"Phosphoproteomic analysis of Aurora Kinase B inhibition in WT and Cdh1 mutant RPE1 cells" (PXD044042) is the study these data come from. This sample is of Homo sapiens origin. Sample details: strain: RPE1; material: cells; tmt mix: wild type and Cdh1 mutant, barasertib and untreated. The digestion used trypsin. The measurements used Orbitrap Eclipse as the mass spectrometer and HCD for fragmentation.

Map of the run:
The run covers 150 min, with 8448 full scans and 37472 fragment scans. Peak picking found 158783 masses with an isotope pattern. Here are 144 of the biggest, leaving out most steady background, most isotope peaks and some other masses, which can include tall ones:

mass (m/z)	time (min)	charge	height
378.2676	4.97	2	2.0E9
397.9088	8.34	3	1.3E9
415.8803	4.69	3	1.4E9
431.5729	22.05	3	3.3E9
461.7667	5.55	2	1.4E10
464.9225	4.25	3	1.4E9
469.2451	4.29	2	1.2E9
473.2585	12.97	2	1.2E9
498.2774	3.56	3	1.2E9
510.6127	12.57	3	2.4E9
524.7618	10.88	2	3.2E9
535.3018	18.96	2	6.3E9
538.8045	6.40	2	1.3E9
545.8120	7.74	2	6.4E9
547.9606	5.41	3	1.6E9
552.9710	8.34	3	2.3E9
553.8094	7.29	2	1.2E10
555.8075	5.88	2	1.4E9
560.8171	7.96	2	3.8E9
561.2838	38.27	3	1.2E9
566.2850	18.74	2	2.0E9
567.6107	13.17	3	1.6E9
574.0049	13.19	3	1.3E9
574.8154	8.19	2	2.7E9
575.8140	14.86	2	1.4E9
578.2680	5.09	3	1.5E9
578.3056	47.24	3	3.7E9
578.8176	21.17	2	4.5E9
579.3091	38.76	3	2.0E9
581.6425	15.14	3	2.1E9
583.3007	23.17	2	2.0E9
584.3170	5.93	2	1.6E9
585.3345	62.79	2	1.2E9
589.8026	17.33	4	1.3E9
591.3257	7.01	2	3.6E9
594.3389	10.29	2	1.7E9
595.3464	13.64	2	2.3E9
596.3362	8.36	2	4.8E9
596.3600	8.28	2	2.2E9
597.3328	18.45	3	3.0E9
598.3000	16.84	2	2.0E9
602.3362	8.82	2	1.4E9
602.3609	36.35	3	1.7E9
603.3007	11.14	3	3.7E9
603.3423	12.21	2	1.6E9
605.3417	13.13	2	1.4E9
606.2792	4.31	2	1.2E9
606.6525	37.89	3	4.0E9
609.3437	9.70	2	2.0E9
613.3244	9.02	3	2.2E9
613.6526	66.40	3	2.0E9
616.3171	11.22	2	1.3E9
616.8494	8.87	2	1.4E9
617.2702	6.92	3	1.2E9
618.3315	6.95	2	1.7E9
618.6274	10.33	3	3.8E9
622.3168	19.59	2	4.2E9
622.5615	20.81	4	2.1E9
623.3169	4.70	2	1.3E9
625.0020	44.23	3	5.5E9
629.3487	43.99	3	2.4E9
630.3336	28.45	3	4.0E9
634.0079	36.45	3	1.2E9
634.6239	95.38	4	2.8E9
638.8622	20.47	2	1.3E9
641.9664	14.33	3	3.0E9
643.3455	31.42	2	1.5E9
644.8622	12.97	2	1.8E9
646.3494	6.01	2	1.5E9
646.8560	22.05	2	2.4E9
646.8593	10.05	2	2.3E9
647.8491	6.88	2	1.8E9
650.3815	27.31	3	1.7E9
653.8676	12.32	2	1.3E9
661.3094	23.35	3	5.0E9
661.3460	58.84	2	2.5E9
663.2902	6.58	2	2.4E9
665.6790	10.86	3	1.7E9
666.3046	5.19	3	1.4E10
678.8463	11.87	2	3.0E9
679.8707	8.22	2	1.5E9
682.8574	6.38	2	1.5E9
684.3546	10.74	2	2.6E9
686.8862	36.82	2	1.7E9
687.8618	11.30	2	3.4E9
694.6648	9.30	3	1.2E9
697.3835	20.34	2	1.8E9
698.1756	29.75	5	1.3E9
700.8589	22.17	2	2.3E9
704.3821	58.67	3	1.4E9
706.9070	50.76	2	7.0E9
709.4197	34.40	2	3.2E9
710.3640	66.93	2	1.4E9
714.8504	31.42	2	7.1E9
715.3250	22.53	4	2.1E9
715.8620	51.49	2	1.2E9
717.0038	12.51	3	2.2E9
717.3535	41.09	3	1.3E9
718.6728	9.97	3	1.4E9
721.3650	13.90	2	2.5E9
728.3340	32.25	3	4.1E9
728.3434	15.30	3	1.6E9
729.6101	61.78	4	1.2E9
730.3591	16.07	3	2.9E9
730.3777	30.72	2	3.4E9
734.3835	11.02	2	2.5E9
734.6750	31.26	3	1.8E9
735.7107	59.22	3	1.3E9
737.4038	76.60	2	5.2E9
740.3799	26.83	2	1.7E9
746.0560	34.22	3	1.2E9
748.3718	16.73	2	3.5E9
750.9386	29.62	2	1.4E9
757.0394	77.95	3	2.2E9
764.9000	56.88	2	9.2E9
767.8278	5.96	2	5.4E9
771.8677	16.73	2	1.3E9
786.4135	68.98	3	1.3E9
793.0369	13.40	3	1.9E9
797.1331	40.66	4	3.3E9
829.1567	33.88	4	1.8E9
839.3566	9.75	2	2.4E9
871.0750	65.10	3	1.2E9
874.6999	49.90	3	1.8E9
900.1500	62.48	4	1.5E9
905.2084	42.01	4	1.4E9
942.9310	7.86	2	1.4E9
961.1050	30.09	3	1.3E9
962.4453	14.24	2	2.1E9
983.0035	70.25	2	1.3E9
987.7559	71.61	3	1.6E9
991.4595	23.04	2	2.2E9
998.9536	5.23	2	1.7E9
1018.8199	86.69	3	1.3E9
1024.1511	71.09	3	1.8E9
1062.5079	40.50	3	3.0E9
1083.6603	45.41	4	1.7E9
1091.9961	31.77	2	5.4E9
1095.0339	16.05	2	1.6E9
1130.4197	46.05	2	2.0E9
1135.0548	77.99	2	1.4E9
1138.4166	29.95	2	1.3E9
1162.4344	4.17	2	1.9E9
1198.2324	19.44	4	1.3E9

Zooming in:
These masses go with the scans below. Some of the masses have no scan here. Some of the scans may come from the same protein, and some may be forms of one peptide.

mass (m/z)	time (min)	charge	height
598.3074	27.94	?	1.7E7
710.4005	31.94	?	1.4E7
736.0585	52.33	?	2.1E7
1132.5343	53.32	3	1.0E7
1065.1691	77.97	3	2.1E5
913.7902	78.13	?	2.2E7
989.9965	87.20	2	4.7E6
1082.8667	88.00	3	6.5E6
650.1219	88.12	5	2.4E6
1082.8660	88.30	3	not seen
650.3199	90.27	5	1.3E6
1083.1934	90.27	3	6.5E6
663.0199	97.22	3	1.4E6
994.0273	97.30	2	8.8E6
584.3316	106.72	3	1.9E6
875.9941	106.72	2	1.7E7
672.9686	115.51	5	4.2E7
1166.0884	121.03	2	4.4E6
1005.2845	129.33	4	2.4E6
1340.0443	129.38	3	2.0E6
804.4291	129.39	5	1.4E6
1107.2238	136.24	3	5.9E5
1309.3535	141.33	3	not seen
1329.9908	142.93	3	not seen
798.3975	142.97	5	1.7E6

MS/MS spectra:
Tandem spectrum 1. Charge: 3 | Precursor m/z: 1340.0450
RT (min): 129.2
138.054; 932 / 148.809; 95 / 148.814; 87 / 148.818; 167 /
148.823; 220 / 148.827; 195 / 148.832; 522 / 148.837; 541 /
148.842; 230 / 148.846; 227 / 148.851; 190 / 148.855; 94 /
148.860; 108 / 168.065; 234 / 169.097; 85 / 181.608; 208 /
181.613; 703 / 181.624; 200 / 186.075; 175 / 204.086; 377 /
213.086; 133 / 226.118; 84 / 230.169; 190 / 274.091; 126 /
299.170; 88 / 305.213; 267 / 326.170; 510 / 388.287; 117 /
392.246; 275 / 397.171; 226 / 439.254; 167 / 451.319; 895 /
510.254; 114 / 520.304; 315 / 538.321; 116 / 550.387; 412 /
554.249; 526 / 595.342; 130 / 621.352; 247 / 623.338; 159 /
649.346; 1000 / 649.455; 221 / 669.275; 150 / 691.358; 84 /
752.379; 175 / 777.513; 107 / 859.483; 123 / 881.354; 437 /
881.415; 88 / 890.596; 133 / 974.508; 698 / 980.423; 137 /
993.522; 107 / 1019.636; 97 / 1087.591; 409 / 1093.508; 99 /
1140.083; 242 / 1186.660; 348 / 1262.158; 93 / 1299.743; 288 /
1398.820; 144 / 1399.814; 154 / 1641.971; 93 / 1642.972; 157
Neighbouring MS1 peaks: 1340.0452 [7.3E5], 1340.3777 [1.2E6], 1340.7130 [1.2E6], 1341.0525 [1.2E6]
Leading candidate: (tmtpro)-SQEPLDLVLVPDDC(cam)RPGT(ph)PPSDLIEIQVVK(tmtpro) (0.98)
From: Zinc finger protein 784 (ZNF784, Q8NCA9)
Labelled peaks:
b3: 649.35
y1: 451.32
b6: 974.51
internal-PLD: 326.17
y2: 550.39
b7: 1087.59
b8: 1186.66
b2: 520.30
b9: 1299.74
b1: 392.25
whole tag: 305.21
a3: 621.35
b18-H3PO4²⁺: 1140.08
internal-PPSD: 397.17
y3: 649.46
internal-PLDL: 439.25
internal-PPSDLI: 623.34
y12 isotope: 1642.97
b10 isotope: 1399.81
b10: 1398.82
y5: 890.60
b5: 859.48
internal-PLDLV: 538.32
internal-PPSDL: 510.25
y4: 777.51
y6: 1019.64
y12: 1641.97

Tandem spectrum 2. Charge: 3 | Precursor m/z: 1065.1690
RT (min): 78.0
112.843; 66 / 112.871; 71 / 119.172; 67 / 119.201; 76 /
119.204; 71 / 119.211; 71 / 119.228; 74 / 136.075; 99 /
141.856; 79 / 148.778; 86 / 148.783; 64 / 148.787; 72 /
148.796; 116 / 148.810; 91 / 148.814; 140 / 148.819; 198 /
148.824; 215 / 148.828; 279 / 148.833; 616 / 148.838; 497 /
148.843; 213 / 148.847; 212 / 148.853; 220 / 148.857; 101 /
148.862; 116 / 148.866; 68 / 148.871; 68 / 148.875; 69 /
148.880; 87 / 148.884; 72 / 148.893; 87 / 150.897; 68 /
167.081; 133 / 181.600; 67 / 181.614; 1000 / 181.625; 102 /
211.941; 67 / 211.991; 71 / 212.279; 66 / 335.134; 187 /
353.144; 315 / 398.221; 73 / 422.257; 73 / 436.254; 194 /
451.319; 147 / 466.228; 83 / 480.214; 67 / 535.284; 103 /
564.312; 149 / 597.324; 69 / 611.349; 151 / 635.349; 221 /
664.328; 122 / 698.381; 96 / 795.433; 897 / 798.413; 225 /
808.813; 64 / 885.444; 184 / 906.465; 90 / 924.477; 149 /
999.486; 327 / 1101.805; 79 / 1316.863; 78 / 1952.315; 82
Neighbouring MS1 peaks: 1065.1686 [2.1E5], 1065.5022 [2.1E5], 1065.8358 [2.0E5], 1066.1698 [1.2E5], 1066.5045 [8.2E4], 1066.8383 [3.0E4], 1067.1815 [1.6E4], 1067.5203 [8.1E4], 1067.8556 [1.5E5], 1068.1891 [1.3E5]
Leading candidate: (tmtpro)-MQAYSNPGYSSFPS(ph)PTGLEPSC(cam)K(tmtpro) (0.50); or (tmtpro)-MQAYSNPGYS(ph)SFPSPTGLEPSC(cam)K(tmtpro) (0.15); or (tmtpro)-MQAYSNPGYSS(ph)FPSPTGLEPSC(cam)K(tmtpro) (0.15); or (tmtpro)-MQAYSNPGYSSFPSPT(ph)GLEPSC(cam)K(tmtpro) (0.10)
From: E3 ubiquitin-protein ligase rififylin (RFFL, Q8WZ73)
Labelled peaks under the best match:
y4: 795.43
b6: 999.49
b4: 798.41
b3: 635.35
b1: 436.25
b5: 885.44
y2: 611.35
b2: 564.31
y5: 924.48
y1: 451.32
imm(Y): 136.08
y3: 698.38
y5-H2O: 906.47
y4²⁺: 398.22

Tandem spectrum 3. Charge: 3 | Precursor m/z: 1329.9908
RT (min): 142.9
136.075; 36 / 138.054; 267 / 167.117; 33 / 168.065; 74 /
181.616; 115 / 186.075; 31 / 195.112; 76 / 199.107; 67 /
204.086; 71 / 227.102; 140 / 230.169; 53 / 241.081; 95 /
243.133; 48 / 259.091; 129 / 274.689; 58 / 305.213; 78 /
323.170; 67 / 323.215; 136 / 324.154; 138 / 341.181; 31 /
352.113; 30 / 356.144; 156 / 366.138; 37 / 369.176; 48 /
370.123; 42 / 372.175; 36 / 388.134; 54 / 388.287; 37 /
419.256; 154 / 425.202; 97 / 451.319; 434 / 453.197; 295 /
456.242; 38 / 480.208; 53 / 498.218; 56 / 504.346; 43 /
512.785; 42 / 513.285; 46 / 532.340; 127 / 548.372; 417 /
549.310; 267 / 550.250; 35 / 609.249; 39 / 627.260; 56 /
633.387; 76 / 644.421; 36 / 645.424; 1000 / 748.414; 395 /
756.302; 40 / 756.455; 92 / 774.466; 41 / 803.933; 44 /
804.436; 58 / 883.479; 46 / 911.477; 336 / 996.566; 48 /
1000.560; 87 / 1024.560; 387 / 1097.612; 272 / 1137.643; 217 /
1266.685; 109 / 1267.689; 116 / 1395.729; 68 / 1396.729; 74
Leading candidate: (tmtpro)-NITDYLIEEVSAEEEELLGS(ph)SGGAPPEEPPK(tmtpro) (0.40); or (tmtpro)-NITDYLIEEVSAEEEELLGSS(ph)GGAPPEEPPK(tmtpro) (0.40); or (tmtpro)-NITDYLIEEVS(ph)AEEEELLGSSGGAPPEEPPK(tmtpro) (0.15)
From: Serrate RNA effector molecule homolog (SRRT, Q9BXP5)
Labelled peaks under the best match:
y3: 645.42
y1: 451.32
y2: 548.37
b4: 748.41
b6: 1024.56
b5: 911.48
internal-PPEE: 453.20
y7: 1097.61
y7²⁺: 549.31
b7: 1137.64
internal-PEE: 356.14
b1: 419.26
internal-PE: 227.10
internal-PPE: 324.15
y3²⁺: 323.22
internal-EE: 259.09
b2: 532.34
b8 isotope: 1267.69
b8: 1266.69
internal-EE-H2O: 241.08
y4-H2O: 756.46
y6: 1000.56
whole tag: 305.21
b3: 633.39
internal-PP: 195.11
b9 isotope: 1396.73
b9: 1395.73
internal-PE-CO: 199.11
internal-GAPP: 323.17
y2²⁺: 274.69
internal-EEE: 388.13
internal-IE: 243.13
a6: 996.57
a5: 883.48
a2: 504.35
internal-EEE-H2O: 370.12
y4: 774.47
internal-IEE: 372.18
imm(Y): 136.08
internal-PPEEP: 550.25
internal-PP-CO: 167.12

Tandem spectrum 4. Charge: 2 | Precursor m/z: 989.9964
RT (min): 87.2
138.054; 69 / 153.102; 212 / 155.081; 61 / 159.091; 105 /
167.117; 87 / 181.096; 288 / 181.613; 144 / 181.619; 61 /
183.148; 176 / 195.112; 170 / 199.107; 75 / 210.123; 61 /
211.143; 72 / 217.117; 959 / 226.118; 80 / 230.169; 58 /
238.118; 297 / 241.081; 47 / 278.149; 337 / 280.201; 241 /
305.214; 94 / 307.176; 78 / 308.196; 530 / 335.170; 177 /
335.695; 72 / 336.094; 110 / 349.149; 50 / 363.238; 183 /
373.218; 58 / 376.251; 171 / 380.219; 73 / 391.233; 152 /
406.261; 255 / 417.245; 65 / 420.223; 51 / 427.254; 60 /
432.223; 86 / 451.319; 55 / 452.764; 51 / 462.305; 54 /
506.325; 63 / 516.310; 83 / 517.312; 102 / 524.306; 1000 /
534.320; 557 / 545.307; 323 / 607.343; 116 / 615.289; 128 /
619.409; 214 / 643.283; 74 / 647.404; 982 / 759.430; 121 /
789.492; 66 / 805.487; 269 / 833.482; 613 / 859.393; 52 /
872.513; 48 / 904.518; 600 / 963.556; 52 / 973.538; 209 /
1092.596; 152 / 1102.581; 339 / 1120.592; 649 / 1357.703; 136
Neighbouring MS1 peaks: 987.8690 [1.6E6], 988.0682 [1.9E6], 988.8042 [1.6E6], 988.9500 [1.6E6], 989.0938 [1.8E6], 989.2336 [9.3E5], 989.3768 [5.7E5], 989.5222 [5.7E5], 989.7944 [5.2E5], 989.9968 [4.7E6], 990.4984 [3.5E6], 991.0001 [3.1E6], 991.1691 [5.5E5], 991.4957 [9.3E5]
Leading candidate: (tmtpro)-TQLWASEPGT(ph)PPLPT (0.99)
From: Serrate RNA effector molecule homolog (SRRT, Q9BXP5)
Labelled peaks:
y5: 524.31
b3: 647.40
y2: 217.12
b7: 1120.59
b4: 833.48
b5: 904.52
b2: 534.32
internal-PPL: 308.20
b7-H2O: 1102.58
a4: 805.49
b1: 406.26
a3: 619.41
b6-H2O: 973.54
internal-PL-CO: 183.15
internal-PP: 195.11
a7: 1092.60
b10-H3PO4: 1357.70
y6-H3PO4: 607.34
internal-PGT(ph): 336.09
imm(W): 159.09
whole tag: 305.21
internal-PP-CO: 167.12
b2-H2O: 516.31
y2-H2O: 199.11
internal-PGT(ph)PPL: 643.28
internal-PL: 211.14
a2: 506.33
internal-PG: 155.08
y4: 427.25
y8: 859.39

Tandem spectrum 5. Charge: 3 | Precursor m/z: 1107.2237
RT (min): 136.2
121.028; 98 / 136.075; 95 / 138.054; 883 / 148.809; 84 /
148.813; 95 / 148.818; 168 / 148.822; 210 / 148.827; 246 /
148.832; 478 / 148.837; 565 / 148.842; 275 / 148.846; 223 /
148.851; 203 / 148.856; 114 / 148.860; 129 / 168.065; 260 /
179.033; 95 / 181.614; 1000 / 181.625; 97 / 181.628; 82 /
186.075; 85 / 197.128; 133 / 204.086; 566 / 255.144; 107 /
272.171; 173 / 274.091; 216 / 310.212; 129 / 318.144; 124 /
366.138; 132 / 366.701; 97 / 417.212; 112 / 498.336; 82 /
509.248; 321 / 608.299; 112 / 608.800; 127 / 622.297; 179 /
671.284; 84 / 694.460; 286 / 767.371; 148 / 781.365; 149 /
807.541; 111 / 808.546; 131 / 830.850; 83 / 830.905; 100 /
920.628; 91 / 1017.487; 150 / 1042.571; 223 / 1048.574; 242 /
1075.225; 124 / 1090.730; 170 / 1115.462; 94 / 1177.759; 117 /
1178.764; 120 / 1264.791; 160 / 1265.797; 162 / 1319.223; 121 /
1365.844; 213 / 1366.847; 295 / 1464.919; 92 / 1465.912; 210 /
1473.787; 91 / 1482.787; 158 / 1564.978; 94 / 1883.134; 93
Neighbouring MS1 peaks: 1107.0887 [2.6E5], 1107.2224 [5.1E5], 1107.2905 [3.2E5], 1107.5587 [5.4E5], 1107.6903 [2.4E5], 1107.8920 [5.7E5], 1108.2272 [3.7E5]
Leading candidate: (tmtpro)-S(ph)DSRSES(ph)PEPGYVVTSSGLLLPVLLPR (0.40); or (tmtpro)-SDS(ph)RSES(ph)PEPGYVVTSSGLLLPVLLPR (0.30); or (tmtpro)-S(ph)DSRS(ph)ESPEPGYVVTSSGLLLPVLLPR (0.10); or (tmtpro)-SDS(ph)RS(ph)ESPEPGYVVTSSGLLLPVLLPR (0.05); or anything else (0.15)
From: Alsin (ALS2, Q96Q42)
Labelled peaks under the best match:
y13 isotope: 1366.85
y6: 694.46
y13: 1365.84
y2: 272.17
y10: 1090.73
y12 isotope: 1265.80
y12: 1264.79
y11 isotope: 1178.76
y11: 1177.76
y7: 807.54
y2-NH3: 255.14
b4-H3PO4²⁺: 366.70
imm(Y): 136.08
b17²⁺: 1115.46
y14: 1464.92
y8: 920.63
b9-H3PO4²⁺: 671.28
y4: 498.34

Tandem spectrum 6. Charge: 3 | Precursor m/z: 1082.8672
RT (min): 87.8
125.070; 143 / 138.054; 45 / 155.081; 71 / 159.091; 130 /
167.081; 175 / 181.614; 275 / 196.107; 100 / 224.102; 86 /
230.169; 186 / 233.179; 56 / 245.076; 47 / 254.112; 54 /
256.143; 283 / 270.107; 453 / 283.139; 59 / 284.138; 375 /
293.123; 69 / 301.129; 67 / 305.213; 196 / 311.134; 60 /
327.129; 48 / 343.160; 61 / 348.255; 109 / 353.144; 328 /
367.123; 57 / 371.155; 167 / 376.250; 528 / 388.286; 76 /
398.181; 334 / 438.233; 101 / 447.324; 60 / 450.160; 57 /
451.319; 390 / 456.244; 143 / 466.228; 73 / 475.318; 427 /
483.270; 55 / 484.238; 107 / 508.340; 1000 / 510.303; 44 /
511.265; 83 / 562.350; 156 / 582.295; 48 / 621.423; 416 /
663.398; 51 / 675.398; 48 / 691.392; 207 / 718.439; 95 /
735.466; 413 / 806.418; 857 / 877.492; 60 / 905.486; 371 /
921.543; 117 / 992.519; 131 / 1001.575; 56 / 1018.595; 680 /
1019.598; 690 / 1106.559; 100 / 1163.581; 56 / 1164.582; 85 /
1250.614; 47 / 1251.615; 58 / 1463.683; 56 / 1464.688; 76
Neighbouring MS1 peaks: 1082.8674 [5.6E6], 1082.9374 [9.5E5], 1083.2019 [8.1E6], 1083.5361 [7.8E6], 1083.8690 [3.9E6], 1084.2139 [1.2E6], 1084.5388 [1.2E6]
Leading candidate: (tmtpro)-AVSEDVSNGSSGS(ph)PSPGDTLPWNLGK(tmtpro) (0.45); or (tmtpro)-AVSEDVSNGSSGSPS(ph)PGDTLPWNLGK(tmtpro) (0.35); or (tmtpro)-AVSEDVSNGSS(ph)GSPSPGDTLPWNLGK(tmtpro) (0.10); or (tmtpro)-AVSEDVSNGSSGSPSPGDT(ph)LPWNLGK(tmtpro) (0.05)
From: Isoform 2 of Plectin (PLEC, Q15149-2) (or a close relative)
Labelled peaks under the best match:
y2: 508.34
b5: 806.42
y6 isotope: 1019.60
y6: 1018.60
b1: 376.25
internal-PGD: 270.11
b2: 475.32
y3: 621.42
y4: 735.47
y1: 451.32
internal-PW: 284.14
b6: 905.49
internal-PWN: 398.18
internal-PW-CO: 256.14
b4: 691.39
whole tag: 305.21
internal-PGDT: 371.16
b3: 562.35
b7: 992.52
imm(W): 159.09
y5: 921.54
a1: 348.26
internal-PGDTL: 484.24
b8: 1106.56
y4-NH3: 718.44
internal-LPWN: 511.27
b13-H3PO4 isotope: 1464.69
internal-PG: 155.08
internal-WN: 301.13
a6: 877.49
a2: 447.32
b10 isotope: 1251.62
b13-H3PO4: 1463.68
y6-NH3: 1001.58
b9: 1163.58
a4: 663.40
b10: 1250.61
internal-ED: 245.08

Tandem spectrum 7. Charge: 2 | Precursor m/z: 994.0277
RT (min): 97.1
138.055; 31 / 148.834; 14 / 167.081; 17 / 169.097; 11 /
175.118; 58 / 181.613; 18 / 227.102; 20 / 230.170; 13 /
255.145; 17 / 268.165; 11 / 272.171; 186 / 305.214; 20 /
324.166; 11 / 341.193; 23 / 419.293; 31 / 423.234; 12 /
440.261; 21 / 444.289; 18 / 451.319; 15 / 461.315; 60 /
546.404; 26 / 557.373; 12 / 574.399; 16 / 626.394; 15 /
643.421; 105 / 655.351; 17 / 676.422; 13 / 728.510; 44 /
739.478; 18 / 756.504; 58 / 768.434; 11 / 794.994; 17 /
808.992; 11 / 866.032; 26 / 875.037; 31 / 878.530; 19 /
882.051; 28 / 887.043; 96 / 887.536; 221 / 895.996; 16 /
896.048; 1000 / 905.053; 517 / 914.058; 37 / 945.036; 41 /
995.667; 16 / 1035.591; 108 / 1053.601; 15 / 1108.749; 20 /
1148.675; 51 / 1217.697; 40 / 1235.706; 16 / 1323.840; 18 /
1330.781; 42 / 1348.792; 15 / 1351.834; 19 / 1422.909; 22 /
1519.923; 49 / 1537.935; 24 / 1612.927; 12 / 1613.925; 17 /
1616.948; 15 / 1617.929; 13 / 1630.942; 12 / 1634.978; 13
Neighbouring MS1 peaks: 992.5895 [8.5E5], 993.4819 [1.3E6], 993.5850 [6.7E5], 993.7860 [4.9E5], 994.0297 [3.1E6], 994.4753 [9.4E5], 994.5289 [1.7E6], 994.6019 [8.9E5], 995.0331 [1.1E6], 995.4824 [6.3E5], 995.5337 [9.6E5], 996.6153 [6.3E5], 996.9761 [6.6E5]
Leading candidate: (tmtpro)-RLS(ph)LPGLLSQVS(ph)PR (0.99)
From: Alsin (ALS2, Q96Q42)
Labelled peaks:
y2: 272.17
y10-H3PO4: 1035.59
b3-H3PO4: 643.42
b1: 461.32
y1: 175.12
b4-H3PO4: 756.50
y11-H3PO4: 1148.68
precursor-H3PO4²⁺: 945.04
b8-NH3: 1217.70
a2: 546.40
y3-H3PO4: 341.19
y4-H3PO4: 440.26
whole tag: 305.21
b10-H3PO4: 1351.83
y2-NH3: 255.15
y6-H3PO4: 655.35
b2: 574.40
b12-H3PO4: 1617.93
b10-H3PO4²⁺: 676.42
b2-NH3: 557.37
internal-LPG: 268.17
y7-H3PO4: 768.43

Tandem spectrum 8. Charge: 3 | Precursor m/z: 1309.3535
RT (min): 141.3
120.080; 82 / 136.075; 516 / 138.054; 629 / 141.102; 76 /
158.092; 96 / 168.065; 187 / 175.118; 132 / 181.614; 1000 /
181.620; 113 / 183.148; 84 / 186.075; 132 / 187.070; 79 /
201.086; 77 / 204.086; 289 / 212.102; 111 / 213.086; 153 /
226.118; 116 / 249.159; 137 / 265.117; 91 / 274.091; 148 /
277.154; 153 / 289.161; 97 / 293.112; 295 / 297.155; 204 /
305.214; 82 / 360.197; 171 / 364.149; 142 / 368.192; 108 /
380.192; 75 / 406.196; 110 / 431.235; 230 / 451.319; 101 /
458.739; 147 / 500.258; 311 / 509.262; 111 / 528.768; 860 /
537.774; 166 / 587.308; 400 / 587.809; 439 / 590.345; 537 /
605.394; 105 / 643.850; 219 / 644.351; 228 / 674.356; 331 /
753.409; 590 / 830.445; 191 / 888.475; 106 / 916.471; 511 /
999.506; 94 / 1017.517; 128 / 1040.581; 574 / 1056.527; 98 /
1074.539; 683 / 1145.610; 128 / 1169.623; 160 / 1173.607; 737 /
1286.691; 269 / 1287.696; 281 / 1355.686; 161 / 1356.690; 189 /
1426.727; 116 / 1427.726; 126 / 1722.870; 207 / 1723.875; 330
Leading candidate: (tmtpro)-GLDYYTGVIYEAVLLQTPAQAGEEPLGVGSVAAGGR (0.99)
From: Histidine--tRNA ligase, cytoplasmic (HARS1, P12081)
Labelled peaks:
b8: 1173.61
b7: 1074.54
b4: 753.41
y12: 1040.58
b3: 590.35
imm(Y): 136.08
b5: 916.47
y8: 674.36
y19 isotope: 1723.88
internal-YE: 293.11
b9 isotope: 1287.70
b9: 1286.69
y5: 431.24
y19: 1722.87
internal-PAQ: 297.16
y10: 830.45
y15 isotope: 1356.69
y4: 360.20
y15: 1355.69
y13: 1169.62
internal-IY: 277.15
internal-YEA: 364.15
internal-IY-CO: 249.16
y1: 175.12
a8: 1145.61
b6: 1017.52
y16 isotope: 1427.73
y16: 1426.73
internal-IYE: 406.20
internal-PAQA: 368.19
a5: 888.48
b7-H2O: 1056.53
y3: 289.16
y1-NH3: 158.09
b6-H2O: 999.51
internal-YT: 265.12
whole tag: 305.21
internal-GE: 187.07
internal-EA: 201.09

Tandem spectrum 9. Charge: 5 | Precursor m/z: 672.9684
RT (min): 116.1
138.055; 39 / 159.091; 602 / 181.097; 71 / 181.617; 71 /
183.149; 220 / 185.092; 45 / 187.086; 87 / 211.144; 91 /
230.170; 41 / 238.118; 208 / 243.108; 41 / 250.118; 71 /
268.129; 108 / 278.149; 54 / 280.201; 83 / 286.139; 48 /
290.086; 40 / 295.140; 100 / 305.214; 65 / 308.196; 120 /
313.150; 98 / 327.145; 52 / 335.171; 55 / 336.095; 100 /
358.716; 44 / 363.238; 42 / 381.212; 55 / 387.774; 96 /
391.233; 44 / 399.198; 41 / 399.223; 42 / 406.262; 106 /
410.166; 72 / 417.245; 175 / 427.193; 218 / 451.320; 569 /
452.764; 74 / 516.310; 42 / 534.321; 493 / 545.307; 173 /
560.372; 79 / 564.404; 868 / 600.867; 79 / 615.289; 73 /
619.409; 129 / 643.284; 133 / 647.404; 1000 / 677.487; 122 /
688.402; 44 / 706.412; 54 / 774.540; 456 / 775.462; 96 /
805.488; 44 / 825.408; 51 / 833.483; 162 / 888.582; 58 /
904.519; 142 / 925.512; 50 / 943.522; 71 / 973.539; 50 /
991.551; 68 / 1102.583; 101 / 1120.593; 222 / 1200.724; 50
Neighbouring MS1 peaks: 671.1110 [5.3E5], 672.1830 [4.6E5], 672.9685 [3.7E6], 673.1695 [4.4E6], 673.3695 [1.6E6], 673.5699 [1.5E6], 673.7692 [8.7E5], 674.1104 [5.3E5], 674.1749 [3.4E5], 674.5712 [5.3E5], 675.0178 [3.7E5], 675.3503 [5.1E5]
Compared with scan 4, this peptide measures about 1381.83 Da heavier. The peaks in common include that scan's b1, b2, b3, b4, b5 and b7.
Leading candidate: (tmtpro)-TQLWASEPGT(ph)PPLPTSLPSQNPILK(tmtpro) (0.75); or (tmtpro)-TQLWASEPGTPPLPTS(ph)LPSQNPILK(tmtpro) (0.15); or (tmtpro)-TQLWASEPGTPPLPT(ph)SLPSQNPILK(tmtpro) (0.10)
From: Serrate RNA effector molecule homolog (SRRT, Q9BXP5)
Labelled peaks under the best match:
b3: 647.40
y2: 564.40
imm(W): 159.09
y1: 451.32
b2: 534.32
y4: 774.54
b7: 1120.59
internal-PL-CO: 183.15
internal-PSQN: 427.19
b4: 833.48
b5: 904.52
internal-PGT(ph)PPL: 643.28
a3: 619.41
y3: 677.49
internal-PPL: 308.20
internal-PTS-H2O: 268.13
b1: 406.26
b7-H2O: 1102.58
internal-PSQ-H2O: 295.14
internal-PGT(ph): 336.10
internal-PSQ: 313.15
y4²⁺: 387.77
internal-PL: 211.14
y8²⁺: 600.87
b6: 991.55
whole tag: 305.21
y5: 888.58
y8: 1200.72
b6-H2O: 973.54
internal-PTS: 286.14
internal-PS: 185.09
a4: 805.49
internal-LPTS: 399.22
b2-H2O: 516.31
internal-QN: 243.11

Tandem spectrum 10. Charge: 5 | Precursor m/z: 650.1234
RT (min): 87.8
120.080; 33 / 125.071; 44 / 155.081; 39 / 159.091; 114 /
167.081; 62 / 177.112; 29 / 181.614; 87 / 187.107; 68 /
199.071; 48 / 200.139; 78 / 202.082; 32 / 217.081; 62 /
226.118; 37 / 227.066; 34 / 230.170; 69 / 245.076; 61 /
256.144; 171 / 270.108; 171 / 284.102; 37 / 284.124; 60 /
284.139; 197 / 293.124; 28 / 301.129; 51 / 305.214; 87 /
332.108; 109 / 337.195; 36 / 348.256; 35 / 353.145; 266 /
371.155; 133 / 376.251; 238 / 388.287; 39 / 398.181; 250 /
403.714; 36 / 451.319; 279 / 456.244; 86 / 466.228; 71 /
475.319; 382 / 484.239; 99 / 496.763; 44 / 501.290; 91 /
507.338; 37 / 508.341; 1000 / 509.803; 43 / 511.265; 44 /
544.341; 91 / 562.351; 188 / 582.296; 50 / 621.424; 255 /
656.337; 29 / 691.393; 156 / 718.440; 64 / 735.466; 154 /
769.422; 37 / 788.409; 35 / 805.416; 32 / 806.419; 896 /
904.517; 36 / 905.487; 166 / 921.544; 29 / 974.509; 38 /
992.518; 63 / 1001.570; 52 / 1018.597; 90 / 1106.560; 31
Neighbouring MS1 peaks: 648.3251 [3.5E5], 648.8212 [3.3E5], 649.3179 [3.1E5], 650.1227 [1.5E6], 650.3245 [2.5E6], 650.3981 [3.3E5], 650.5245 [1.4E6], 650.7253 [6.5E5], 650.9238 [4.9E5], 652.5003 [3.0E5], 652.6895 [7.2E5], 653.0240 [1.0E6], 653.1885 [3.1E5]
Leading candidate: (tmtpro)-AVSEDVSNGSSGS(ph)PSPGDTLPWNLGK(tmtpro) (0.40); or (tmtpro)-AVSEDVSNGSSGSPS(ph)PGDTLPWNLGK(tmtpro) (0.35); or (tmtpro)-AVSEDVSNGS(ph)SGSPSPGDTLPWNLGK(tmtpro) (0.10); or (tmtpro)-AVSEDVSNGSS(ph)GSPSPGDTLPWNLGK(tmtpro) (0.10)
From: Isoform 2 of Plectin (PLEC, Q15149-2) (or a close relative)
Labelled peaks under the best match:
y2: 508.34
b5: 806.42
b2: 475.32
y1: 451.32
y3: 621.42
internal-PWN: 398.18
b1: 376.25
internal-PW: 284.14
b3: 562.35
internal-PGD: 270.11
internal-PW-CO: 256.14
b6: 905.49
b4: 691.39
y4: 735.47
internal-PGDT: 371.16
imm(W): 159.09
internal-SED: 332.11
internal-PGDTL: 484.24
y6-NH3²⁺: 501.29
b3-H2O: 544.34
y6: 1018.60
whole tag: 305.21
internal-VS: 187.11
y4-NH3: 718.44
b7: 992.52
internal-SE: 217.08
internal-ED: 245.08
y6-NH3: 1001.57
internal-WN: 301.13
internal-SE-H2O: 199.07
internal-LPWN: 511.27
y6²⁺: 509.80
internal-PG: 155.08
b7-H2O: 974.51
y5-NH3: 904.52
b5-H2O: 788.41
a1: 348.26
internal-ED-H2O: 227.07
internal-SN: 202.08
b8: 1106.56
y5: 921.54

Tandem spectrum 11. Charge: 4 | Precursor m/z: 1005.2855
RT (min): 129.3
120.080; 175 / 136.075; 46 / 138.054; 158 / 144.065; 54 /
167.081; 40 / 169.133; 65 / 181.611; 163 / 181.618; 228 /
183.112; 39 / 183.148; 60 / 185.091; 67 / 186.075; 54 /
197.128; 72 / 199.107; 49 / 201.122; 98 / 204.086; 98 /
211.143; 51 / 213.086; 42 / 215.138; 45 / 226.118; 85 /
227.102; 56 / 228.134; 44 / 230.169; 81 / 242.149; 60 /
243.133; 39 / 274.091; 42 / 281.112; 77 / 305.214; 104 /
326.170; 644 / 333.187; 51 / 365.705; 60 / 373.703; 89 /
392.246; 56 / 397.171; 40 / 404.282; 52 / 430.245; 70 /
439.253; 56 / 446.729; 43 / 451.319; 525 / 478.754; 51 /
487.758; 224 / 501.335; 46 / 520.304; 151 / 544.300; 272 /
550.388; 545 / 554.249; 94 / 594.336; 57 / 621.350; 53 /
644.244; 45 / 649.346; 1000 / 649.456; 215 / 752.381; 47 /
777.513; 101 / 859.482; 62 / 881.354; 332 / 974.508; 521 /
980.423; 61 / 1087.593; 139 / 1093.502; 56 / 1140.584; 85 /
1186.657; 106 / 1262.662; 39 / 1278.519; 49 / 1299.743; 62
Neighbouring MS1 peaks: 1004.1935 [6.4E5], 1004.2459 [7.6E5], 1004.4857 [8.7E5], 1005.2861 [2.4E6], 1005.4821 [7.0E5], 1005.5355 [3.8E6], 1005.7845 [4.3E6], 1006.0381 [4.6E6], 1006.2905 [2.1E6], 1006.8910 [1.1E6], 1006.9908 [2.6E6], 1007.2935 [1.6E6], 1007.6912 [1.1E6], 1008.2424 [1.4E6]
The same neutral mass as scan 1, in a different charge state and at about the same time. Shared peaks include that scan's b6, b7, b8, b9, y1, y2, y3 and y4.
Leading candidate: (tmtpro)-SQEPLDLVLVPDDC(cam)RPGT(ph)PPSDLIEIQVVK(tmtpro) (0.60); or (tmtpro)-SQEPLDLVLVPDDC(cam)RPGTPPS(ph)DLIEIQVVK(tmtpro) (0.25)
From: Zinc finger protein 784 (ZNF784, Q8NCA9)
Labelled peaks under the best match:
b3: 649.35
internal-PLD: 326.17
y2: 550.39
y1: 451.32
b6: 974.51
y3: 649.46
b2: 520.30
b7: 1087.59
b8: 1186.66
whole tag: 305.21
y4: 777.51
internal-VP: 197.13
internal-PS: 185.09
internal-VP-CO: 169.13
b9: 1299.74
b5: 859.48
internal-PL-CO: 183.15
internal-IQ: 242.15
internal-EP: 227.10
b1: 392.25
internal-PLDL: 439.25
a3: 621.35
internal-PL: 211.14
internal-EP-CO: 199.11
internal-PDDC(cam)R: 644.24
internal-IE-CO: 215.14
internal-QV: 228.13
internal-PD: 213.09
internal-PPSD: 397.17
internal-PS-H2O: 167.08
internal-IE: 243.13

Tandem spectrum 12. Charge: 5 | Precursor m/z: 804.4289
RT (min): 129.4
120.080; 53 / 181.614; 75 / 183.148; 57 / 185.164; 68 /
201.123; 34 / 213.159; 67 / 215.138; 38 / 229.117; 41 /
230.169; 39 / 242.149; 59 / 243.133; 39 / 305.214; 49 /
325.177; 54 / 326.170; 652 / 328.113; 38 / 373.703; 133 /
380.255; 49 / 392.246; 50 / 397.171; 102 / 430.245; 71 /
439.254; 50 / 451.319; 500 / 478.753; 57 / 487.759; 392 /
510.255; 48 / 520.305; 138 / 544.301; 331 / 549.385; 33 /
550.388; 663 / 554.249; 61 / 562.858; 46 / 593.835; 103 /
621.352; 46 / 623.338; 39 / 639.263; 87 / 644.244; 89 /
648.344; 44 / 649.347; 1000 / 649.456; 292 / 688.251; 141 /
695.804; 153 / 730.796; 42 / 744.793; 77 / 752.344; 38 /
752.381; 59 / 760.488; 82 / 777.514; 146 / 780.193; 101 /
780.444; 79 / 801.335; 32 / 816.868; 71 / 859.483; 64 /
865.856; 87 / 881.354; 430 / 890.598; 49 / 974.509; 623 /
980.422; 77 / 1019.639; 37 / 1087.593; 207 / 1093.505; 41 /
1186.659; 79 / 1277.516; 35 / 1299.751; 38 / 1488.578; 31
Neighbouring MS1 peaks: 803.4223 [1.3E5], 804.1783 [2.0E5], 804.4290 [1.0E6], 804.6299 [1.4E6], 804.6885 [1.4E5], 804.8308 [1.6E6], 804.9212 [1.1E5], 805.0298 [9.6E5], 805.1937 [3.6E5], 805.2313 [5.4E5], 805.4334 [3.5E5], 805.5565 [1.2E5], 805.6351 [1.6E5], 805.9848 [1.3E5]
The same neutral mass as scan 1, at another charge and at about the same time. The peaks in common include scan 1's b8, b9, y1, y2, y3, y4, y5 and y6.
Leading candidate: (tmtpro)-SQEPLDLVLVPDDC(cam)RPGT(ph)PPSDLIEIQVVK(tmtpro) (0.65); or (tmtpro)-SQEPLDLVLVPDDC(cam)RPGTPPS(ph)DLIEIQVVK(tmtpro) (0.25)
From: Zinc finger protein 784 (ZNF784, Q8NCA9)
Labelled peaks under the best match:
b3: 649.35
y2: 550.39
internal-PLD: 326.17
b6: 974.51
y1: 451.32
y3: 649.46
b7: 1087.59
y4: 777.51
b2: 520.31
internal-PPSD: 397.17
internal-PDDC(cam)R: 644.24
y4-NH3: 760.49
b8: 1186.66
internal-LV-CO: 185.16
internal-LV: 213.16
b5: 859.48
internal-IQ: 242.15
b1: 392.25
internal-PLDL: 439.25
y5: 890.60
whole tag: 305.21
internal-PPSDL: 510.26
a3: 621.35
internal-LD: 229.12
internal-PPSDLI: 623.34
internal-IE: 243.13
b9: 1299.75
internal-PDD: 328.11
internal-IE-CO: 215.14
y6: 1019.64
internal-LD-CO: 201.12

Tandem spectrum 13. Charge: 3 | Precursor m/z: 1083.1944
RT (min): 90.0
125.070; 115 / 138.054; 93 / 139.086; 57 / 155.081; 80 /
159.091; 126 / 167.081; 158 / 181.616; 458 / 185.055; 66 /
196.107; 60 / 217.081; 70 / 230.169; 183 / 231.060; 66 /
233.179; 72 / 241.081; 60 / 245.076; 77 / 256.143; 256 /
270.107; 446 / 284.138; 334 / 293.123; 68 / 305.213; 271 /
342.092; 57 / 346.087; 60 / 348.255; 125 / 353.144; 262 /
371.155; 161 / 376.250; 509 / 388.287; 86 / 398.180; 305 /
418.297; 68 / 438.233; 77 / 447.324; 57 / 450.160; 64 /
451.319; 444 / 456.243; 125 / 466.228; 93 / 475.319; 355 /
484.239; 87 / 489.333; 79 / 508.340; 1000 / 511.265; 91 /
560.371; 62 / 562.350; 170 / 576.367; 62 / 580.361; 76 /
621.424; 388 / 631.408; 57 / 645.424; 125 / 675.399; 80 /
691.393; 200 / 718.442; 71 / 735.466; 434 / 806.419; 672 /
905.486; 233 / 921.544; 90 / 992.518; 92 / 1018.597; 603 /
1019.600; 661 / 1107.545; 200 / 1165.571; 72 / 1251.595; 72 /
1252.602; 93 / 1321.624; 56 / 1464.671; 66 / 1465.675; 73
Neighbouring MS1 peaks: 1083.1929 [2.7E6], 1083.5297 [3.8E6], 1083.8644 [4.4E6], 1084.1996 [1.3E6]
Leading candidate: (tmtpro)-AVSEDVSN(deam)GS(ph)SGSPSPGDTLPWNLGK(tmtpro) (0.90)
From: Isoform 2 of Plectin (PLEC, Q15149-2) (or a close relative)
Labelled peaks:
y2: 508.34
b5: 806.42
y6 isotope: 1019.60
y6: 1018.60
b1: 376.25
internal-PGD: 270.11
y1: 451.32
y4: 735.47
y3: 621.42
b2: 475.32
internal-PW: 284.14
internal-PWN: 398.18
whole tag: 305.21
internal-PW-CO: 256.14
b6: 905.49
b8: 1107.55
b4: 691.39
b3: 562.35
internal-PGDT: 371.16
imm(W): 159.09
a1: 348.26
b7: 992.52
internal-LPWN: 511.27
y5: 921.54
internal-PGDTL: 484.24
internal-PG: 155.08
internal-ED: 245.08
b13-H3PO4 isotope: 1465.68
y4-NH3: 718.44
internal-SE: 217.08
b13-H3PO4: 1464.67
a2: 447.32

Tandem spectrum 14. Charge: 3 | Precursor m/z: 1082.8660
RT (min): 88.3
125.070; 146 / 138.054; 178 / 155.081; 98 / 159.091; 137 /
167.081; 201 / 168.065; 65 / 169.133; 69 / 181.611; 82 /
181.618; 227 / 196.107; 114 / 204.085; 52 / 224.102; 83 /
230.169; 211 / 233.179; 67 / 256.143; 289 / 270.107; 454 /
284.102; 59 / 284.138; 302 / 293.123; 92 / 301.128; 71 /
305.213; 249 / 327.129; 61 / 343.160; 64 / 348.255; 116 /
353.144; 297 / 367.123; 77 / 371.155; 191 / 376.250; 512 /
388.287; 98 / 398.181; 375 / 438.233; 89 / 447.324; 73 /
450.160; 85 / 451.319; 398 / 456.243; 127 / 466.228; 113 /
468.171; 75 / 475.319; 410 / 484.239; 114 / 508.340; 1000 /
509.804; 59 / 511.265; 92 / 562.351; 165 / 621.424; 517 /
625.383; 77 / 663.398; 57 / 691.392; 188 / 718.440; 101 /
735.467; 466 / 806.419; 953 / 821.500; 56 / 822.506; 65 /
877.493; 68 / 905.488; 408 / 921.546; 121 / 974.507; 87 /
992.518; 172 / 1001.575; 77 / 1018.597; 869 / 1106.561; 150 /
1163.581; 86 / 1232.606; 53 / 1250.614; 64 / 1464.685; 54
Leading candidate: (tmtpro)-AVSEDVSNGSSGSPS(ph)PGDTLPWNLGK(tmtpro) (0.45); or (tmtpro)-AVSEDVSNGSSGS(ph)PSPGDTLPWNLGK(tmtpro) (0.40); or (tmtpro)-AVSEDVSNGSSGSPSPGDT(ph)LPWNLGK(tmtpro) (0.05); or (tmtpro)-AVSEDVSNGSS(ph)GSPSPGDTLPWNLGK(tmtpro) (0.05)
From: Isoform 2 of Plectin (PLEC, Q15149-2) (or a close relative)
Labelled peaks under the best match:
y2: 508.34
b5: 806.42
y6: 1018.60
y3: 621.42
b1: 376.25
y4: 735.47
internal-PGD: 270.11
b2: 475.32
b6: 905.49
y1: 451.32
internal-PWN: 398.18
internal-PW: 284.14
internal-PW-CO: 256.14
whole tag: 305.21
internal-PGDT: 371.16
b4: 691.39
b7: 992.52
b3: 562.35
b8: 1106.56
imm(W): 159.09
y5: 921.55
a1: 348.26
internal-PGDTL: 484.24
y4-NH3: 718.44
internal-PG: 155.08
internal-LPWN: 511.27
b7-H2O: 974.51
b9: 1163.58
y6-NH3: 1001.58
a2: 447.32
internal-WN: 301.13
a6: 877.49
b10: 1250.61
y6²⁺: 509.80
a4: 663.40
b13-NH3: 1464.69
b10-H2O: 1232.61

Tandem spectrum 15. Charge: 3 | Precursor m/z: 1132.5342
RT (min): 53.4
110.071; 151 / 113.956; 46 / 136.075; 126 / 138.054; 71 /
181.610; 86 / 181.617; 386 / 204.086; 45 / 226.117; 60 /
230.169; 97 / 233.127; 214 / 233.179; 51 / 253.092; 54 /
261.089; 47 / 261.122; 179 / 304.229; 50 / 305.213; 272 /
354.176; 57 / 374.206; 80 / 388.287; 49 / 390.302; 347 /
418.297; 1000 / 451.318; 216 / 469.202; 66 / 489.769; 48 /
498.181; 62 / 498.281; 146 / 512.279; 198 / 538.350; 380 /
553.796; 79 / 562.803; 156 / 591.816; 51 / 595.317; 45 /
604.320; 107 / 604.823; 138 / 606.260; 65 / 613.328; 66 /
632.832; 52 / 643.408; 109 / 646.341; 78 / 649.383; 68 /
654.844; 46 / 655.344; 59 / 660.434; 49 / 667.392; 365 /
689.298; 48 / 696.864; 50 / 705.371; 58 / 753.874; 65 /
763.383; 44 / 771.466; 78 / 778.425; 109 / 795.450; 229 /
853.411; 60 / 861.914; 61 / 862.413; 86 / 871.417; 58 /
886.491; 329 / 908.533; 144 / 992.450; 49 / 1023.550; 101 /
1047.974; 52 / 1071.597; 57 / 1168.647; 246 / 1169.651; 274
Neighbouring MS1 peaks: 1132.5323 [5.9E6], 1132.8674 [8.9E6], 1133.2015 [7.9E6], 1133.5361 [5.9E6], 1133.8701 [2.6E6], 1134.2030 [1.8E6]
Leading candidate: (tmtpro)-LPQQDHTT(ph)TTDSEMEEPYLQESK(tmtpro) (0.35); or (tmtpro)-LPQQDHT(ph)TTTDSEMEEPYLQESK(tmtpro) (0.30); or (tmtpro)-LPQQDHTTT(ph)TDSEMEEPYLQESK(tmtpro) (0.25)
From: Polyhomeotic-like protein 2 (PHC2, Q8IXK0)
Labelled peaks under the best match:
b1: 418.30
y2: 538.35
y3: 667.39
a1: 390.30
b5: 886.49
y7 isotope: 1169.65
whole tag: 305.21
y7: 1168.65
y4: 795.45
y1: 451.32
internal-PY-CO: 233.13
b6²⁺: 512.28
internal-PY: 261.12
b7²⁺: 562.80
imm(H): 110.07
y5: 908.53
b8-H3PO4²⁺ isotope: 604.82
imm(Y): 136.08
y4-NH3: 778.43
b3: 643.41
b8-H3PO4²⁺: 604.32
b6: 1023.55
internal-PYL: 374.21
b7-H2O²⁺: 553.80
b4: 771.47
y3-H2O: 649.38
internal-PQQD: 469.20
internal-PQQDH: 606.26
internal-PQ: 226.12
b9-H3PO4²⁺ isotope: 655.34
b10-H3PO4²⁺: 705.37
y6: 1071.60
internal-PQQ: 354.18
internal-DH: 253.09
internal-EM: 261.09
b9-H3PO4²⁺: 654.84

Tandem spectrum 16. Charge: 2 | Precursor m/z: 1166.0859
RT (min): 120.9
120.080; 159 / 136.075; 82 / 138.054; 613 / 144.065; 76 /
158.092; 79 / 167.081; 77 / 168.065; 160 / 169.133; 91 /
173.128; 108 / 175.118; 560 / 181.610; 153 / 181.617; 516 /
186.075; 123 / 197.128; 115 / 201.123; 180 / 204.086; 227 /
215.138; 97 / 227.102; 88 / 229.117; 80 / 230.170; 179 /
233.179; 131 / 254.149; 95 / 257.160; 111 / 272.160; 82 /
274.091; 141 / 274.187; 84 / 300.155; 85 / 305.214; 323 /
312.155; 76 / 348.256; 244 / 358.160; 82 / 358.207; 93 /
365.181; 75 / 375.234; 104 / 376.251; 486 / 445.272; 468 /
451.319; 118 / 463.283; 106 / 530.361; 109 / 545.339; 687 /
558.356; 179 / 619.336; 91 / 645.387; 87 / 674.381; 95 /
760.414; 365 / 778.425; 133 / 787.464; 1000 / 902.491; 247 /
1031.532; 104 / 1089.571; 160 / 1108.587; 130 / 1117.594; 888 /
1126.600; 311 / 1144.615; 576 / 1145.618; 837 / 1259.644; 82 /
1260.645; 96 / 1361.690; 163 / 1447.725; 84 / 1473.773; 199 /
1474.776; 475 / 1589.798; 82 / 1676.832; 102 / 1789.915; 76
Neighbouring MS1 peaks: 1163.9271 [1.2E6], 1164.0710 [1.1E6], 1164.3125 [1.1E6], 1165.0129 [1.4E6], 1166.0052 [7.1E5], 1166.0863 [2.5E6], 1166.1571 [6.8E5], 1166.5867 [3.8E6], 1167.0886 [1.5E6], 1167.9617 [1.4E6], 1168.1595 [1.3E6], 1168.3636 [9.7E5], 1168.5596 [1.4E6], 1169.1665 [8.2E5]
Leading candidate: (tmtpro)-ASLS(ph)DLTDLEDIEGLTVR (0.60); or (tmtpro)-AS(ph)LSDLTDLEDIEGLTVR (0.35)
From: E3 ubiquitin-protein ligase rififylin (RFFL, Q8WZ73)
Labelled peaks under the best match:
y7: 787.46
y5: 545.34
y10: 1144.62
y1: 175.12
b1: 376.25
b2-H2O: 445.27
b5-H3PO4: 760.41
whole tag: 305.21
y10-H2O: 1126.60
y8: 902.49
a1: 348.26
y13: 1473.77
internal-SL: 201.12
b3-H2O: 558.36
b8-H3PO4: 1089.57
internal-LT-H2O: 197.13
y2-NH3: 257.16
internal-SL-CO: 173.13
b2: 463.28
y9: 1031.53
y3: 375.23
internal-LT: 215.14
y11 isotope: 1260.65
internal-GLT-H2O: 254.15
y6: 674.38
y3-NH3: 358.21
b4-H3PO4: 645.39
internal-IEG: 300.16
y2: 274.19
internal-DLE: 358.16
internal-GLT: 272.16
y11: 1259.64
internal-DL: 229.12
y1-NH3: 158.09

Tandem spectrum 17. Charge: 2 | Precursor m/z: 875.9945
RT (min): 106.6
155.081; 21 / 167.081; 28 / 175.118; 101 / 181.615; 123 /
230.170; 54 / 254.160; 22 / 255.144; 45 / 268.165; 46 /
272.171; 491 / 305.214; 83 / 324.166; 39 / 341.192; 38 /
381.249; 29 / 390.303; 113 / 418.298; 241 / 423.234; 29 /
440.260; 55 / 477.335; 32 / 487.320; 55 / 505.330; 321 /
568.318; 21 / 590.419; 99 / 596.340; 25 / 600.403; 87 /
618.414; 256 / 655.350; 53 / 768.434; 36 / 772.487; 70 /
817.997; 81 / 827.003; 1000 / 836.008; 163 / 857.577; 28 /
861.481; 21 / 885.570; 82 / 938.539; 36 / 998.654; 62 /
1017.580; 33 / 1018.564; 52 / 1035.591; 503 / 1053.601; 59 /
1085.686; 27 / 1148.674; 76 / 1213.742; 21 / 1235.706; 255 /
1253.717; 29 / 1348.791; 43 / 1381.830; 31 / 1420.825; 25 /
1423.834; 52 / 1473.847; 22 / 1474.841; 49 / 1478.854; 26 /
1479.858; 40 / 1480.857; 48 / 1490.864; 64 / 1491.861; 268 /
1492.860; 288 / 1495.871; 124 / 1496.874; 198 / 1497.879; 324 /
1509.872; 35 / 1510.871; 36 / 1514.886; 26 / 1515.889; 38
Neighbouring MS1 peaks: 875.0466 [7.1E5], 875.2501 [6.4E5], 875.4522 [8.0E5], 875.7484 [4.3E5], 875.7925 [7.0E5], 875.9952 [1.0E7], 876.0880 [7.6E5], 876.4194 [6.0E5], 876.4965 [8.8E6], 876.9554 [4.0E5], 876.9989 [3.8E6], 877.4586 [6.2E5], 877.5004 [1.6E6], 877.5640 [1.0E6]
Leading candidate: (tmtpro)-LSLPGLLSQVS(ph)PR (0.99)
From: Alsin (ALS2, Q96Q42)
Labelled peaks:
precursor-H3PO4²⁺: 827.00
y10-H3PO4: 1035.59
y2: 272.17
b2: 505.33
b3: 618.41
y12-H3PO4: 1235.71
b1: 418.30
a1: 390.30
y1: 175.12
a3: 590.42
b3-H2O: 600.40
whole tag: 305.21
b6: 885.57
y11-H3PO4: 1148.67
b5: 772.49
b7: 998.65
b2-H2O: 487.32
y4-H3PO4: 440.26
y6-H3PO4: 655.35
internal-LPG: 268.17
y2-NH3: 255.14
y3-H3PO4: 341.19
y7-H3PO4: 768.43
y9-H3PO4: 938.54
a2: 477.34
b11-H3PO4: 1381.83
internal-LPGL: 381.25
a6: 857.58
b8: 1085.69
internal-PGLLSQ: 596.34
y2-H2O: 254.16
internal-PG: 155.08
y5-H3PO4: 568.32
b9: 1213.74

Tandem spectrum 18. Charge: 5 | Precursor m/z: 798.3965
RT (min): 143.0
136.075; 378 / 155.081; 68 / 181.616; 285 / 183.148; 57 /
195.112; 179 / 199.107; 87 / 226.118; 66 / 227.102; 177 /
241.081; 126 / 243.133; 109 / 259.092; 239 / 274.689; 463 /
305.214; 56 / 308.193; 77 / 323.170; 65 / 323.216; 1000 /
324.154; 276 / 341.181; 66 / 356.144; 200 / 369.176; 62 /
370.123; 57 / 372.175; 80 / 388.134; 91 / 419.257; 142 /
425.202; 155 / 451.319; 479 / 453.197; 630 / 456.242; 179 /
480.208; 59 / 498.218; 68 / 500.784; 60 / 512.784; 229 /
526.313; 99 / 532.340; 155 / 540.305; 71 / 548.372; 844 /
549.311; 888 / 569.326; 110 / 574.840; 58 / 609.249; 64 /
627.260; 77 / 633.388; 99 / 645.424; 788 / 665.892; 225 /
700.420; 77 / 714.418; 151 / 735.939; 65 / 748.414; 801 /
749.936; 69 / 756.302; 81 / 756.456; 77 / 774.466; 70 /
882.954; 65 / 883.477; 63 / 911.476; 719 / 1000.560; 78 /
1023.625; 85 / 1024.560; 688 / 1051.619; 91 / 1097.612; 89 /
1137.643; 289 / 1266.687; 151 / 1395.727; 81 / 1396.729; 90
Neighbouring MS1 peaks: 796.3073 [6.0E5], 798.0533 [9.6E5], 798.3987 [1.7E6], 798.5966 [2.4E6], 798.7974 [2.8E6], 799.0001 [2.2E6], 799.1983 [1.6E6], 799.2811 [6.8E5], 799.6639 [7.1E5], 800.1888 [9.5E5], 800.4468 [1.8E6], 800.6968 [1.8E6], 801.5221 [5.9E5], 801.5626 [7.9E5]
Leading candidate: (tmtpro)-NITDYLIEEVS(ph)AEEEELLGSSGGAPPEEPPK(tmtpro) (0.45); or (tmtpro)-NITDYLIEEVSAEEEELLGS(ph)SGGAPPEEPPK(tmtpro) (0.25); or (tmtpro)-NITDYLIEEVSAEEEELLGSS(ph)GGAPPEEPPK(tmtpro) (0.25)
From: Serrate RNA effector molecule homolog (SRRT, Q9BXP5)
Labelled peaks under the best match:
y3²⁺: 323.22
y7²⁺: 549.31
y2: 548.37
b4: 748.41
y3: 645.42
b5: 911.48
b6: 1024.56
internal-PPEE: 453.20
y1: 451.32
y2²⁺: 274.69
imm(Y): 136.08
b7: 1137.64
internal-PPE: 324.15
internal-EE: 259.09
internal-PEE: 356.14
internal-PP: 195.11
internal-PE: 227.10
b2: 532.34
b8: 1266.69
b1: 419.26
internal-EE-H2O: 241.08
internal-IE: 243.13
b3: 633.39
internal-EEE: 388.13
b9 isotope: 1396.73
y7: 1097.61
internal-PE-CO: 199.11
b9: 1395.73
internal-IEE: 372.18
y6: 1000.56
y4-H2O: 756.46
y7-H2O²⁺: 540.31
y4: 774.47
internal-GAP: 226.12
internal-GAPP: 323.17
a5: 883.48
y6²⁺: 500.78
internal-EEE-H2O: 370.12
whole tag: 305.21

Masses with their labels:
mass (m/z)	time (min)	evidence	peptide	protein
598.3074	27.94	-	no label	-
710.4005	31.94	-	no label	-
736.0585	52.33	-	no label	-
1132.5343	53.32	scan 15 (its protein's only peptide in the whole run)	(tmtpro)-LPQQDHTT(ph)TTDSEMEEPYLQESK(tmtpro) (site uncertain)	PHC2 (rests on one peptide)
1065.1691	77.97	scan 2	(tmtpro)-MQAYSNPGYSSFPS(ph)PTGLEPSC(cam)K(tmtpro) (site uncertain)	RFFL
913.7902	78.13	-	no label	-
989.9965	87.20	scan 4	(tmtpro)-TQLWASEPGT(ph)PPLPT	SRRT
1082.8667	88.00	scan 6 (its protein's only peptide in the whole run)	(tmtpro)-AVSEDVSNGSSGS(ph)PSPGDTLPWNLGK(tmtpro) (site uncertain)	PLEC (or a close relative) (rests on one peptide)
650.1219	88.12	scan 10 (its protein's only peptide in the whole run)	(tmtpro)-AVSEDVSNGSSGS(ph)PSPGDTLPWNLGK(tmtpro) (site uncertain)	PLEC (or a close relative) (rests on one peptide)
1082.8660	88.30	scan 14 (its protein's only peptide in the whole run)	(tmtpro)-AVSEDVSNGSSGSPS(ph)PGDTLPWNLGK(tmtpro) (site uncertain)	PLEC (or a close relative) (rests on one peptide)
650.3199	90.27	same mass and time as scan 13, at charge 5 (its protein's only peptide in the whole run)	(tmtpro)-AVSEDVSN(deam)GS(ph)SGSPSPGDTLPWNLGK(tmtpro)	PLEC (or a close relative) (rests on one peptide)
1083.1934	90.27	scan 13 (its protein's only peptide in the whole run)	(tmtpro)-AVSEDVSN(deam)GS(ph)SGSPSPGDTLPWNLGK(tmtpro)	PLEC (or a close relative) (rests on one peptide)
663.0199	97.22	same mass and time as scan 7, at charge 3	(tmtpro)-RLS(ph)LPGLLSQVS(ph)PR	ALS2
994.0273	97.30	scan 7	(tmtpro)-RLS(ph)LPGLLSQVS(ph)PR	ALS2
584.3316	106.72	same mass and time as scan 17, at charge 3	(tmtpro)-LSLPGLLSQVS(ph)PR	ALS2
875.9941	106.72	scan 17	(tmtpro)-LSLPGLLSQVS(ph)PR	ALS2
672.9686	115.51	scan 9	(tmtpro)-TQLWASEPGT(ph)PPLPTSLPSQNPILK(tmtpro) (site uncertain)	SRRT
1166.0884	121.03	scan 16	(tmtpro)-ASLS(ph)DLTDLEDIEGLTVR (site uncertain)	RFFL
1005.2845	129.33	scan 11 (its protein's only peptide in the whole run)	(tmtpro)-SQEPLDLVLVPDDC(cam)RPGT(ph)PPSDLIEIQVVK(tmtpro) (site uncertain)	ZNF784 (rests on one peptide)
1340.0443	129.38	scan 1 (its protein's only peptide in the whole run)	(tmtpro)-SQEPLDLVLVPDDC(cam)RPGT(ph)PPSDLIEIQVVK(tmtpro)	ZNF784 (rests on one peptide)
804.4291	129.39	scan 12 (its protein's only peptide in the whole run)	(tmtpro)-SQEPLDLVLVPDDC(cam)RPGT(ph)PPSDLIEIQVVK(tmtpro) (site uncertain)	ZNF784 (rests on one peptide)
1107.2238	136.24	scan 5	(tmtpro)-S(ph)DSRSES(ph)PEPGYVVTSSGLLLPVLLPR (site uncertain)	ALS2
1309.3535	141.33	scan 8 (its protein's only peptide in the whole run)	(tmtpro)-GLDYYTGVIYEAVLLQTPAQAGEEPLGVGSVAAGGR	HARS1 (rests on one peptide)
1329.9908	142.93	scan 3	(tmtpro)-NITDYLIEEVSAEEEELLGS(ph)SGGAPPEEPPK(tmtpro) (site uncertain)	SRRT
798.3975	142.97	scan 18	(tmtpro)-NITDYLIEEVS(ph)AEEEELLGSSGGAPPEEPPK(tmtpro) (site uncertain)	SRRT

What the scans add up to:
- Scans 2 and 16: 2 peptides of E3 ubiquitin-protein ligase rififylin (RFFL, Q8WZ73). These scans cover residues 26-48 and 239-256 of its 363 residues.
- Scans 3, 4, 9 and 18: 3 peptides of Serrate RNA effector molecule homolog (SRRT, Q9BXP5). These scans cover residues 535-590 of its 876 residues.
- Scans 5, 7 and 17: 3 peptides of Alsin (ALS2, Q96Q42). These scans cover residues 481-494 and 1458-1484 of its 1657 residues.